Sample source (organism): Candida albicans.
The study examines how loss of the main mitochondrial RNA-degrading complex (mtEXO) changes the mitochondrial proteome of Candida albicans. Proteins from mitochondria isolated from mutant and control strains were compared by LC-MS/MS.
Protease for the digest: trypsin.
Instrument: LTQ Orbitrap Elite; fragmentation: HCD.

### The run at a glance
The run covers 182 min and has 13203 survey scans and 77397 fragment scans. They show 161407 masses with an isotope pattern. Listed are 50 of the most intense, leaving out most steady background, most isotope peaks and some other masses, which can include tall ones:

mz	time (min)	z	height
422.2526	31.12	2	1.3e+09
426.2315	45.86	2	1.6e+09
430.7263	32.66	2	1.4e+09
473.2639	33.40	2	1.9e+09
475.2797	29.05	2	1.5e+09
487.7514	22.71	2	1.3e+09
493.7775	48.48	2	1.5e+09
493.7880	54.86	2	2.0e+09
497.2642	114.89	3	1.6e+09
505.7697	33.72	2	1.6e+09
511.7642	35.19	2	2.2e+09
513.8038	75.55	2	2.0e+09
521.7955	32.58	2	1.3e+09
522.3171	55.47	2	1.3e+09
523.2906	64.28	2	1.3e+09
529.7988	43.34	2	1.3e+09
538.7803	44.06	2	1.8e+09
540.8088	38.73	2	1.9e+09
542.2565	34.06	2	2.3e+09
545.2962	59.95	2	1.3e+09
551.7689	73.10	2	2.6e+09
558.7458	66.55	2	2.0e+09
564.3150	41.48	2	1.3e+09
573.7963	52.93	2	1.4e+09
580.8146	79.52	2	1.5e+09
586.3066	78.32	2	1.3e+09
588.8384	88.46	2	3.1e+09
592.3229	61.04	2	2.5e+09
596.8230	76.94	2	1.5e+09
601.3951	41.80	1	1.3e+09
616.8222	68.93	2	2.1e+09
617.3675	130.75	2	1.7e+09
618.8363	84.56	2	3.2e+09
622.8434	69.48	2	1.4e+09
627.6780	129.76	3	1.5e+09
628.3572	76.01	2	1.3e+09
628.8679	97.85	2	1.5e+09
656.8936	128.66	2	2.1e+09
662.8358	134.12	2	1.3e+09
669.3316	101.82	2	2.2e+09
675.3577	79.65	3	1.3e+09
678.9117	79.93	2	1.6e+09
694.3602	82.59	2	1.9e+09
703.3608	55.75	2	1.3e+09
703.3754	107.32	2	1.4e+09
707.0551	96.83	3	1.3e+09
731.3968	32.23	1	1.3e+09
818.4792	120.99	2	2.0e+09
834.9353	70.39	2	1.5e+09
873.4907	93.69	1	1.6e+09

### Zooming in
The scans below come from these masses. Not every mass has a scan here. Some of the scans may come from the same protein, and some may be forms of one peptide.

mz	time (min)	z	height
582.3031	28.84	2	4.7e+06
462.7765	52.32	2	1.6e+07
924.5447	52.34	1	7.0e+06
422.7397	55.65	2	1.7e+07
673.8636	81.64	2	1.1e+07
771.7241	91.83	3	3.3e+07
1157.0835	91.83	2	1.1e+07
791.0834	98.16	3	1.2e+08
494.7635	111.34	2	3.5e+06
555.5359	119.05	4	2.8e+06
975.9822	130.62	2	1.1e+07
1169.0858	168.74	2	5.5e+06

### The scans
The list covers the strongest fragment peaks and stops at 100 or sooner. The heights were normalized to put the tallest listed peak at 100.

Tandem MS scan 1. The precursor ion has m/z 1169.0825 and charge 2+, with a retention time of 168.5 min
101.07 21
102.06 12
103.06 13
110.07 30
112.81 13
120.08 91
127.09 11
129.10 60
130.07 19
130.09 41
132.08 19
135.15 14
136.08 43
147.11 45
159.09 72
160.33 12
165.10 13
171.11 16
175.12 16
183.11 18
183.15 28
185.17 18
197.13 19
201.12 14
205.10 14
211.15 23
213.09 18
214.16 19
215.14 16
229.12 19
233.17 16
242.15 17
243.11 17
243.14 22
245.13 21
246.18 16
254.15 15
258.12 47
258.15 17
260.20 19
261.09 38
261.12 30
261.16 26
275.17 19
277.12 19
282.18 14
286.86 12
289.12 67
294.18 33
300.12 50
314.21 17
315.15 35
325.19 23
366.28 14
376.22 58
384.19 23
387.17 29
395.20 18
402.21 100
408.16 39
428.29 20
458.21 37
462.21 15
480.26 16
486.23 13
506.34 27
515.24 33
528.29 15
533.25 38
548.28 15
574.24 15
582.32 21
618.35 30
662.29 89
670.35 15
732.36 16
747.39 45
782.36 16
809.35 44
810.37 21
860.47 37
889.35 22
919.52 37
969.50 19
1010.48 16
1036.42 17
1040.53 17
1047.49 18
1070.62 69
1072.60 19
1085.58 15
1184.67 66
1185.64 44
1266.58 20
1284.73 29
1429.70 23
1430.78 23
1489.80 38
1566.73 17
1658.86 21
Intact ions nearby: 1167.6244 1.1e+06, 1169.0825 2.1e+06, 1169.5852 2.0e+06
Top candidate: WAGFESNNFVNPILEEITQK isolated at M+1
Match probability: 65%
Other contenders: WAGFESNNFVN(+0.98)PILEEITQK, 25%; WAGFESNN(+0.98)FVNPILEEITQK, 5%
Source protein: Importin N-terminal domain-containing protein (CAALFM_C202720WA, A0A1D8PGN9)
Explained peaks, taking the likeliest candidate: 101.07 [imm. Q], 102.06 [imm. E], 120.08 [imm. F], 129.10 [y1-18], 130.09 [y1-17], 147.11 [y1], 159.09 [imm. W], 258.12 [b2], 258.15 [y2-17], 275.17 [y2], 315.15 [b3], 325.19 [internal-NPI], 376.22 [y3], 462.21 [b4], 582.32 [internal-PILEE], 618.35 [y5], 747.39 [y6], 860.47 [y7], 889.35 [b8-17], 1036.42 [b9-17], 1070.62 [y9], 1184.67 [y10], 1430.78 [y12], 1658.86 [y14]

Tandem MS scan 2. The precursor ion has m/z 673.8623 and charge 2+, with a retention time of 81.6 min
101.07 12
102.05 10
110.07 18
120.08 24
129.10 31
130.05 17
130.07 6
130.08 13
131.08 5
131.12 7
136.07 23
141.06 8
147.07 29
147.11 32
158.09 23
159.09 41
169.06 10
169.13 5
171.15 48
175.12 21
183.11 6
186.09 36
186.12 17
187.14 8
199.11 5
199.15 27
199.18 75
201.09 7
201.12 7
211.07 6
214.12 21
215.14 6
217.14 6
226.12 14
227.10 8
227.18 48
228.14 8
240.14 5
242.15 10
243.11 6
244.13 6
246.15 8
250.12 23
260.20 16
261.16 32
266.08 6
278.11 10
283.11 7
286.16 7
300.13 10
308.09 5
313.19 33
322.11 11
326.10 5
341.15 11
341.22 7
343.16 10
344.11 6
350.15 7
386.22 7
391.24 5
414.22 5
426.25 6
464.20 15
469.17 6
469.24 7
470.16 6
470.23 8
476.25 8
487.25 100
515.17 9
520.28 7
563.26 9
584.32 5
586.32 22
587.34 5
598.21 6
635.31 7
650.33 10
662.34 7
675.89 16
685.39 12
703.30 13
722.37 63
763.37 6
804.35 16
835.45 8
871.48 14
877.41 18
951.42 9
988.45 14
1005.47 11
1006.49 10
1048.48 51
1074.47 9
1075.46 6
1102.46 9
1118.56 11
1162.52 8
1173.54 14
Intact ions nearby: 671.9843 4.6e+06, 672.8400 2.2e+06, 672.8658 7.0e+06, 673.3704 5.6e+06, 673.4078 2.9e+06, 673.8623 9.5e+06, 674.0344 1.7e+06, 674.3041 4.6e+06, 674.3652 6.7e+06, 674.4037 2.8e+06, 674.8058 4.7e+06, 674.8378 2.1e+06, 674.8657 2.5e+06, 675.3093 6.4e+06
Top candidate: VVNYWVVPENK
Match probability: 99%
Source protein: Importin N-terminal domain-containing protein (CAALFM_C202720WA, A0A1D8PGN9)
Explained peaks: 102.05 [imm. E], 130.08 [y1-17], 136.07 [imm. Y], 147.11 [y1], 159.09 [imm. W], 171.15 [a2], 199.15 [b2], 244.13 [y2-17], 261.16 [y2], 313.19 [b3], 341.15 [internal-PEN], 464.20 [internal-NYW], 469.24 [y4-18], 470.23 [y4-17], 476.25 [b4], 487.25 [y4], 563.26 [internal-VNYW], 586.32 [y5], 662.34 [b5], 685.39 [y6], 871.48 [y7]

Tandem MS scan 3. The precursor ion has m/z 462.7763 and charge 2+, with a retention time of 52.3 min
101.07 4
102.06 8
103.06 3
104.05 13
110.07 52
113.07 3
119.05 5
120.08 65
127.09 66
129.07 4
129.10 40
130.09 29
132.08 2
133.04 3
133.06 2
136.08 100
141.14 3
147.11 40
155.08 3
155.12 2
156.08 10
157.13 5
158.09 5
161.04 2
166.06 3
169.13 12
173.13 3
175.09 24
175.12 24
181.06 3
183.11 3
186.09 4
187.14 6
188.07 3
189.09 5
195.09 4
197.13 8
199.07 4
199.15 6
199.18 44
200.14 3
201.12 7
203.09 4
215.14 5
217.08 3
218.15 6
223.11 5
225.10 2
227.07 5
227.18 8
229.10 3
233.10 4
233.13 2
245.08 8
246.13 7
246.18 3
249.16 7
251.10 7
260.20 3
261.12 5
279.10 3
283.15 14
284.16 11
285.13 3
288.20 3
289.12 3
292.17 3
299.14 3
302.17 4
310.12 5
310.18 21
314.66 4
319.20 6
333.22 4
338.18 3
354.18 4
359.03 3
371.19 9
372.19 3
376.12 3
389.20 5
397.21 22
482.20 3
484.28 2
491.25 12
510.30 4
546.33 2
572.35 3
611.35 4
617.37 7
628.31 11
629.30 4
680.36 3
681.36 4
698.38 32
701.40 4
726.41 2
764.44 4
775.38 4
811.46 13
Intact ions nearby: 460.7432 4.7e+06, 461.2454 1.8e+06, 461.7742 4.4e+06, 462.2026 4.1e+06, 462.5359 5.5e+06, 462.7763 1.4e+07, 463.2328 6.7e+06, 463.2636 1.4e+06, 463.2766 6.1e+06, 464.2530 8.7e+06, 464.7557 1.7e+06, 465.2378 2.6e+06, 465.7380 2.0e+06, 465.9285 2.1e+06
Top candidate: ILSTISYK
Match probability: 99%
Source protein: Importin N-terminal domain-containing protein (CAALFM_C202720WA, A0A1D8PGN9)
Explained peaks: 129.10 [y1-18], 130.09 [y1-17], 136.08 [imm. Y], 147.11 [y1], 199.18 [a2], 227.18 [b2], 284.16 [internal-LST-18], 292.17 [y2-18], 302.17 [internal-LST], 310.18 [y2], 389.20 [internal-STIS], 397.21 [y3], 510.30 [y4], 611.35 [y5], 680.36 [y6-18], 698.38 [y6], 811.46 [y7]
Probable second peptide in the scan: AMEDYFHGDTAK (3+), giving 203.09 [b2], 218.15 [y2], 319.20 [y3], 491.25 [y5], 628.31 [y6], 775.38 [y7]

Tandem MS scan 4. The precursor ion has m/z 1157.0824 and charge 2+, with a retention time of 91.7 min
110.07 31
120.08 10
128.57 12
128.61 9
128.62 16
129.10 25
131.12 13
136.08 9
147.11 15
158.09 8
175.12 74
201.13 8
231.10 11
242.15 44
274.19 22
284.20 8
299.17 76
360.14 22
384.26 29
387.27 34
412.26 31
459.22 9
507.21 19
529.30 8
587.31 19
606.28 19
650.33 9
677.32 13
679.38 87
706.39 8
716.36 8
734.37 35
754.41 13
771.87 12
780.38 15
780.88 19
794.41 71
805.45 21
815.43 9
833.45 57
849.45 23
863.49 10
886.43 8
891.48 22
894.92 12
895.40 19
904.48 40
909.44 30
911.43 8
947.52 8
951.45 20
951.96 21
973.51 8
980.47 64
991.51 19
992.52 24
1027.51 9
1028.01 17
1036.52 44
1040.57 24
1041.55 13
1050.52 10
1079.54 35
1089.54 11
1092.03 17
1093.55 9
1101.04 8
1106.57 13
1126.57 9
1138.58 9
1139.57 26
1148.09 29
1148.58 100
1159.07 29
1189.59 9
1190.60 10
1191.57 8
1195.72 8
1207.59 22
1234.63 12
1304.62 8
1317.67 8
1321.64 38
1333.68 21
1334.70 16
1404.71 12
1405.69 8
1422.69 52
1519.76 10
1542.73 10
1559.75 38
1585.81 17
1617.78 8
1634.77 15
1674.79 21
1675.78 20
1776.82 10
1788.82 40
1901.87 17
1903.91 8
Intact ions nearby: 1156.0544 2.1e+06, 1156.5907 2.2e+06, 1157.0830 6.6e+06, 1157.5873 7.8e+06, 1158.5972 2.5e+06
Top candidate: LQGLLNDHTNQVADDYEIVR
Match probability: 99%
Source protein: Cytochrome c oxidase assembly protein COX16, mitochondrial (COX16, Q5ACH7)
Explained peaks: 110.07 [imm. H], 136.08 [imm. Y], 158.09 [y1-17], 175.12 [y1], 242.15 [b2], 274.19 [y2], 284.20 [internal-GLL], 299.17 [b3], 384.26 [a4], 387.27 [y3], 412.26 [b4], 679.38 [y5], 754.41 [b7], 771.87 [y13-17^2], 780.38 [y13^2], 780.88 [y13^2+i], 794.41 [y6], 891.48 [b8], 894.92 [y15^2], 909.44 [y7], 951.45 [y16^2], 980.47 [y8], 992.52 [b9], 1027.51 [y18-18^2], 1028.01 [y18-17^2], 1036.52 [y18^2], 1079.54 [y9], 1089.54 [b10-17], 1092.03 [y19-17^2], 1106.57 [b10], 1148.09 [parent-18^2], 1148.58 [parent-17^2], 1189.59 [y10-18], 1190.60 [y10-18+i], 1207.59 [y10], 1234.63 [b11], 1304.62 [y11-17], 1321.64 [y11], 1333.68 [b12], 1404.71 [b13], 1422.69 [y12], 1519.76 [b14], 1542.73 [y13-17], 1559.75 [y13], 1617.78 [b15-17], 1634.77 [b15], 1674.79 [y14], 1788.82 [y15]

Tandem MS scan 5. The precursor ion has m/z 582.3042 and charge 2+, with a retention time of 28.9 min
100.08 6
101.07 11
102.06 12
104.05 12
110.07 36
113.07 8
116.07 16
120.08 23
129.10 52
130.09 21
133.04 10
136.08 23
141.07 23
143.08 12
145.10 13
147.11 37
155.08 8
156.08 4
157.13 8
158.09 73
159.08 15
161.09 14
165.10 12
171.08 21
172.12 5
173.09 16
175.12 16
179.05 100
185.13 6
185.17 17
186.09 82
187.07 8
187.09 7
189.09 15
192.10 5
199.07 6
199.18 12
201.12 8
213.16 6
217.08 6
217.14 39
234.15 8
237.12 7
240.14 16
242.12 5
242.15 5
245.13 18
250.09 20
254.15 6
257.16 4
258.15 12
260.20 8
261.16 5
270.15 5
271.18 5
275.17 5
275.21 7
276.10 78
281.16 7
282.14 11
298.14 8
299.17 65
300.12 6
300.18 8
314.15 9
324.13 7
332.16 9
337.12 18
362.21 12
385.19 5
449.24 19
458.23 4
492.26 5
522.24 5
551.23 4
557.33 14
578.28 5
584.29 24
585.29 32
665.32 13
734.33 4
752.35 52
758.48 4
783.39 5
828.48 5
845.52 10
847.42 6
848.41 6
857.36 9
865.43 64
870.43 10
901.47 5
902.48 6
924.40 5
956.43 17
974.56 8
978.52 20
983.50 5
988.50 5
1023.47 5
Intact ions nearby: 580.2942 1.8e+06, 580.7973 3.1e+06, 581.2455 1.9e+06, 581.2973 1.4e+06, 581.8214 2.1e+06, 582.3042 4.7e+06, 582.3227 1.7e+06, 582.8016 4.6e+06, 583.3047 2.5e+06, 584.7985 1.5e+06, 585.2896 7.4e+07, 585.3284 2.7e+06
Top candidate: NAILSSESSQK
Match probability: 99%
Source protein: Importin N-terminal domain-containing protein (CAALFM_C202720WA, A0A1D8PGN9)
Explained peaks: 101.07 [imm. Q], 102.06 [imm. E], 129.10 [y1-18], 130.09 [y1-17], 147.11 [y1], 158.09 [a2], 186.09 [b2], 257.16 [y2-18], 258.15 [y2-17], 271.18 [a3], 275.17 [y2], 281.16 [b3-18], 282.14 [b3-17], 299.17 [b3], 362.21 [y3], 449.24 [y4], 578.28 [y5], 665.32 [y6], 734.33 [y7-18], 752.35 [y7], 847.42 [y8-18], 848.41 [y8-18+i], 865.43 [y8], 978.52 [y9]

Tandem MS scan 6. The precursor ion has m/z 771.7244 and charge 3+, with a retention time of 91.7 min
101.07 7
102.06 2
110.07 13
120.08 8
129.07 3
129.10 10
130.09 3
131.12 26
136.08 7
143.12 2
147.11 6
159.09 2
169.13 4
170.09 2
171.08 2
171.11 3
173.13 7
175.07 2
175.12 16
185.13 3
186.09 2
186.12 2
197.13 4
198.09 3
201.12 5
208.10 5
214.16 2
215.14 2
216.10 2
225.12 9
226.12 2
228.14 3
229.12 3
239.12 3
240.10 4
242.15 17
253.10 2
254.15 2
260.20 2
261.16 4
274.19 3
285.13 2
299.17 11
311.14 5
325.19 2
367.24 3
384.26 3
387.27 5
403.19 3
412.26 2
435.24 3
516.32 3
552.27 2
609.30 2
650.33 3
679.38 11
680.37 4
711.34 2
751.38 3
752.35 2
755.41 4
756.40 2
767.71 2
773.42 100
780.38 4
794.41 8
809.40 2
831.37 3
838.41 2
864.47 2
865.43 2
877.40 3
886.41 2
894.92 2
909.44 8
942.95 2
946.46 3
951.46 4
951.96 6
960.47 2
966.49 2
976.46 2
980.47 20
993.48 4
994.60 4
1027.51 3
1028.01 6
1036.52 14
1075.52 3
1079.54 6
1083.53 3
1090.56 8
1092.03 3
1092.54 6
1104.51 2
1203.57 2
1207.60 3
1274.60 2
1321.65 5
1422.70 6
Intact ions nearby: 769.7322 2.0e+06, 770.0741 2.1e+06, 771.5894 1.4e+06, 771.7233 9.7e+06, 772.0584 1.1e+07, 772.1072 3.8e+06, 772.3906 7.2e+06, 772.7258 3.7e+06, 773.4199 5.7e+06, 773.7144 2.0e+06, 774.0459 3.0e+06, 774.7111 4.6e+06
Same neutral mass as scan 4, at another charge and at about the same time. The peaks in common include that scan's y9, y10, y11, y12, y13^2, y15^2, y16^2 and y18^2.
Top candidate: LQGLLNDHTNQVADDYEIVR
Match probability: 99%
Source protein: Cytochrome c oxidase assembly protein COX16, mitochondrial (COX16, Q5ACH7)
Explained peaks: 101.07 [imm. Q], 102.06 [imm. E], 110.07 [imm. H], 136.08 [imm. Y], 175.12 [y1], 214.16 [a2], 225.12 [b2-17], 242.15 [b2], 274.19 [y2], 299.17 [b3], 384.26 [a4], 387.27 [y3], 412.26 [b4], 516.32 [y4], 609.30 [b11-17^2], 679.38 [y5], 751.38 [b14-18^2], 780.38 [y13^2], 794.41 [y6], 886.41 [y15-17^2], 894.92 [y15^2], 909.44 [y7], 942.95 [y16-17^2], 951.46 [y16^2], 951.96 [y16^2+i], 980.47 [y8], 1027.51 [y18-18^2], 1028.01 [y18-17^2], 1036.52 [y18^2], 1079.54 [y9], 1092.03 [y19-17^2], 1207.60 [y10], 1321.65 [y11], 1422.70 [y12]

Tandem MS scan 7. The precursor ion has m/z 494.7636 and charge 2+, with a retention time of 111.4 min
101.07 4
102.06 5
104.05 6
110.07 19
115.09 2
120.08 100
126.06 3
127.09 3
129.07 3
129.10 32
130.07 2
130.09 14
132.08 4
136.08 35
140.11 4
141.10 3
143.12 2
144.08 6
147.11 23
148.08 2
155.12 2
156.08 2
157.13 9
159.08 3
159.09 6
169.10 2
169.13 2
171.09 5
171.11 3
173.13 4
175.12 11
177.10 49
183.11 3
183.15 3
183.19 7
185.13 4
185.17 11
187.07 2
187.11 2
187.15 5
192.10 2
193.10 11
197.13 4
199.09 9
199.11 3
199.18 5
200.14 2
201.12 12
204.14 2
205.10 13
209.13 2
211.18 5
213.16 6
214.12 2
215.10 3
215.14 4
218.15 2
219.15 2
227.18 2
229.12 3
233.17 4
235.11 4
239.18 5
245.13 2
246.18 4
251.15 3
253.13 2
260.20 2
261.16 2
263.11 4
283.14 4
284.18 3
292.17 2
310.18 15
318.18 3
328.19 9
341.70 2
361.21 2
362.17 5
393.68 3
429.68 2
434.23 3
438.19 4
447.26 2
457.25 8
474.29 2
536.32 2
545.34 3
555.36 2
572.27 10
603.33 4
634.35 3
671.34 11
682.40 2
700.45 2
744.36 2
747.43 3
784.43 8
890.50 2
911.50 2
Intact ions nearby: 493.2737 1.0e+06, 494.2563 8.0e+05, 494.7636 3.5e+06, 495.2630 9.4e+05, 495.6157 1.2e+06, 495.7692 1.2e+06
Top candidate: GFLVDFYK
Match probability: 99%
Source protein: Importin N-terminal domain-containing protein (CAALFM_C202720WA, A0A1D8PGN9)
Explained peaks: 120.08 [imm. F], 129.10 [y1-18], 130.09 [y1-17], 136.08 [imm. Y], 147.11 [y1], 177.10 [a2], 185.17 [internal-LV-28], 187.11 [internal-VD-28], 205.10 [b2], 213.16 [internal-LV], 215.10 [internal-VD], 233.17 [internal-FL-28], 261.16 [internal-FL], 263.11 [internal-DF], 292.17 [y2-18], 310.18 [y2], 318.18 [b3], 328.19 [internal-LVD], 362.17 [internal-VDF], 457.25 [y3], 572.27 [y4], 671.34 [y5], 784.43 [y6]

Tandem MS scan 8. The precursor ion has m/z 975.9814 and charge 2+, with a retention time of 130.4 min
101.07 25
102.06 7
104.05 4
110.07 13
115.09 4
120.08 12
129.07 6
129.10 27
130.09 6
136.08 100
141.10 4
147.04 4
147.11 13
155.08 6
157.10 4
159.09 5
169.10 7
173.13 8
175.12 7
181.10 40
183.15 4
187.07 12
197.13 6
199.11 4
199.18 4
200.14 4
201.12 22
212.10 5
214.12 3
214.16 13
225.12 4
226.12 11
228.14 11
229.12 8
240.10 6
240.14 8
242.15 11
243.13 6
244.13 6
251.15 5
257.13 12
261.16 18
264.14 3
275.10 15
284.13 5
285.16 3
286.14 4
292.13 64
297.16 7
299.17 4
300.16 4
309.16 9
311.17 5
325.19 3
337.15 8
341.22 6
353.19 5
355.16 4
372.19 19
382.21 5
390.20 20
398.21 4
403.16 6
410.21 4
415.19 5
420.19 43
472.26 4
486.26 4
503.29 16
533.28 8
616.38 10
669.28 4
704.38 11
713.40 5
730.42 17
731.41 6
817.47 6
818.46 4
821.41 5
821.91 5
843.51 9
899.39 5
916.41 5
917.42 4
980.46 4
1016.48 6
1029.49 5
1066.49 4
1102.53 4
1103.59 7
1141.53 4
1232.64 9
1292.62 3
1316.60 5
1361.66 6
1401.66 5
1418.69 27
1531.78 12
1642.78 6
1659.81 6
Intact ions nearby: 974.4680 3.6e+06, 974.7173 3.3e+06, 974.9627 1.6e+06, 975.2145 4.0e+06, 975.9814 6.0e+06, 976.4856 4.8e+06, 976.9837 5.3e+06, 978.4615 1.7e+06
Top candidate: YQQLGEEEMLNLIENK
Match probability: 99%
Source protein: Cytochrome c oxidase assembly protein COX16, mitochondrial (COX16, Q5ACH7)
Explained peaks: 101.07 [imm. Q], 102.06 [imm. E], 104.05 [imm. M], 129.10 [y1-18], 130.09 [y1-17], 136.08 [imm. Y], 147.11 [y1], 187.07 [internal-GE], 200.14 [internal-LN-28], 214.16 [internal-QL-28], 228.14 [internal-LN], 242.15 [internal-QL], 244.13 [y2-17], 257.13 [internal-QQ], 261.16 [y2], 264.14 [a2], 275.10 [b2-17], 292.13 [b2], 299.17 [internal-QLG], 300.16 [internal-LGE], 341.22 [internal-LNL], 372.19 [y3-18], 390.20 [y3], 403.16 [b3-17], 420.19 [b3], 472.26 [internal-MLNL], 486.26 [y4-17], 503.29 [y4], 533.28 [b4], 616.38 [y5], 713.40 [y6-17], 730.42 [y6], 821.41 [y14-18^2], 821.91 [y14-17^2], 843.51 [y7], 1103.59 [y9], 1232.64 [y10], 1361.66 [y11], 1401.66 [y12-17], 1418.69 [y12], 1531.78 [y13]

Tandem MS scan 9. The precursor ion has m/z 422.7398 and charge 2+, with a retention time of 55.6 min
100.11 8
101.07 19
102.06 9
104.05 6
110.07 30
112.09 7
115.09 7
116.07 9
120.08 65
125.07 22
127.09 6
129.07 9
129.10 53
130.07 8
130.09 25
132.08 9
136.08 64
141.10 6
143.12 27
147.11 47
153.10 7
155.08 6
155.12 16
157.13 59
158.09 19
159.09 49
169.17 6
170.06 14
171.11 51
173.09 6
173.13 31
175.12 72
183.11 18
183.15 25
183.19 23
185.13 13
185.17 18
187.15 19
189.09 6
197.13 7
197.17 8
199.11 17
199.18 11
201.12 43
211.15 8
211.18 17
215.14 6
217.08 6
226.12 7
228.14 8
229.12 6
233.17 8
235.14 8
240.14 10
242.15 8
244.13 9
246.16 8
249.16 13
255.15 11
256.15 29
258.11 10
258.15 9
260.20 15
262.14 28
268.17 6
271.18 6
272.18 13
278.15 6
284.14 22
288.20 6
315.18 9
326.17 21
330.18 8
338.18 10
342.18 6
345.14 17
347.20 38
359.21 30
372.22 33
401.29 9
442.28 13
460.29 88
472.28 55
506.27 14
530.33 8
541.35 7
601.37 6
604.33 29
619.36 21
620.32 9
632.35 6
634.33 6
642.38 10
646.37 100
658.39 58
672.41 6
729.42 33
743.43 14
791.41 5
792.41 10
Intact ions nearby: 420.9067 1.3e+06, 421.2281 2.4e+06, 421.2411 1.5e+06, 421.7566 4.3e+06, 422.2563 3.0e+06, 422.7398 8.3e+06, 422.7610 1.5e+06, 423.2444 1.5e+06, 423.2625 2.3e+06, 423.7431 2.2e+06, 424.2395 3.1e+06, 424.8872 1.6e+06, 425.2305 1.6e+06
Top candidate: TPWLTAR
Match probability: 99%
Source protein: Importin N-terminal domain-containing protein (CAALFM_C202720WA, A0A1D8PGN9)
Explained peaks: 112.09 [imm. R-17], 158.09 [y1-17], 159.09 [imm. W], 171.11 [a2], 175.12 [y1], 199.11 [b2], 246.16 [y2], 315.18 [y5-17^2], 330.18 [y3-17], 347.20 [y3], 372.22 [y6^2], 442.28 [y4-18], 460.29 [y4], 646.37 [y5], 743.43 [y6]

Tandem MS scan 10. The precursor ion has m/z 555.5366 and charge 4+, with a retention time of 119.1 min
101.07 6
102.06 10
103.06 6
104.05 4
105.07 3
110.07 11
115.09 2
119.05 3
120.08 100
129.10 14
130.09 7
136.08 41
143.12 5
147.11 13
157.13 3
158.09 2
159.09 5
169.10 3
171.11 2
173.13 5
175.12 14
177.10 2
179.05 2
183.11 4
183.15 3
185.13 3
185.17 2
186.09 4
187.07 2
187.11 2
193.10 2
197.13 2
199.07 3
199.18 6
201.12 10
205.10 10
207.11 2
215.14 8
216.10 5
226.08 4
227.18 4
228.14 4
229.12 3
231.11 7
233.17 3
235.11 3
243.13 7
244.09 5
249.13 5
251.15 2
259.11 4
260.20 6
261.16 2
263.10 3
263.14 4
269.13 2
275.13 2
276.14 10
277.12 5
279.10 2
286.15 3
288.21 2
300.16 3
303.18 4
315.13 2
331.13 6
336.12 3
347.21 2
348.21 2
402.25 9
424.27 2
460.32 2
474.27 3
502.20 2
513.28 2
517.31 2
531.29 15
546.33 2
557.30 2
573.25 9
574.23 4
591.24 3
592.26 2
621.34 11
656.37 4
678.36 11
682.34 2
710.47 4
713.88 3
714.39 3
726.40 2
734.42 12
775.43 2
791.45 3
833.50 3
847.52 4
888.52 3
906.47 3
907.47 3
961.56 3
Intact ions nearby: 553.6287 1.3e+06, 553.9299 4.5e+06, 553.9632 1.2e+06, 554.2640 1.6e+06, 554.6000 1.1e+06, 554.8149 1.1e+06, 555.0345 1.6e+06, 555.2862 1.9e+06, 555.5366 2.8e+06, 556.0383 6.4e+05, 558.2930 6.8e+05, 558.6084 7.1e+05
Top candidate: LESQDAFDGYMLHHLSILK isolated at M+2
Match probability: 98%
Source protein: Importin N-terminal domain-containing protein (CAALFM_C202720WA, A0A1D8PGN9)
Explained peaks: 101.07 [imm. Q], 102.06 [imm. E], 104.05 [imm. M], 110.07 [imm. H], 120.08 [imm. F], 129.10 [y1-18], 130.09 [y1-17], 136.08 [imm. Y], 147.11 [y1], 215.14 [a2], 243.13 [b2], 260.20 [y2], 315.13 [internal-QDA], 331.13 [internal-SQD], 336.12 [internal-DGY], 424.27 [y7^2], 460.32 [y4], 546.33 [y9^2], 656.37 [y11^2], 710.47 [y6], 713.88 [y12^2], 714.39 [y12^2+i], 847.52 [y7]

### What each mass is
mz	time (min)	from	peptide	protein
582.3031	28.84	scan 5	NAILSSESSQK	Importin N-terminal domain-containing protein (A0A1D8PGN9)
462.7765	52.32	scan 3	ILSTISYK	Importin N-terminal domain-containing protein (A0A1D8PGN9)
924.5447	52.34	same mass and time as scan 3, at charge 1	ILSTISYK	Importin N-terminal domain-containing protein (A0A1D8PGN9)
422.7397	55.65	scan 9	TPWLTAR	Importin N-terminal domain-containing protein (A0A1D8PGN9)
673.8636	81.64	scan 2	VVNYWVVPENK	Importin N-terminal domain-containing protein (A0A1D8PGN9)
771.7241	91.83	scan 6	LQGLLNDHTNQVADDYEIVR	COX16
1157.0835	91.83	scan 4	LQGLLNDHTNQVADDYEIVR	COX16
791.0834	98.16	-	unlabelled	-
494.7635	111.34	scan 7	GFLVDFYK	Importin N-terminal domain-containing protein (A0A1D8PGN9)
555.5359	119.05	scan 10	LESQDAFDGYMLHHLSILK isolated at M+2	Importin N-terminal domain-containing protein (A0A1D8PGN9)
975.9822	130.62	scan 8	YQQLGEEEMLNLIENK	COX16
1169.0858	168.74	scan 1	WAGFESNNFVNPILEEITQK isolated at M+1 (uncertain)	Importin N-terminal domain-containing protein (A0A1D8PGN9)

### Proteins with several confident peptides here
- Scans 1, 2, 3, 5, 7, 9 and 10: 7 peptides of Importin N-terminal domain-containing protein (CAALFM_C202720WA, A0A1D8PGN9). These scans cover residues 67-77, 162-181, 449-456, 488-494, 796-814, 835-842 and 904-914 of its 1002 residues.
- Scans 4, 6 and 8: 2 peptides of Cytochrome c oxidase assembly protein COX16, mitochondrial (COX16, Q5ACH7). These scans cover residues 68-83 and 95-114 of its 128 residues.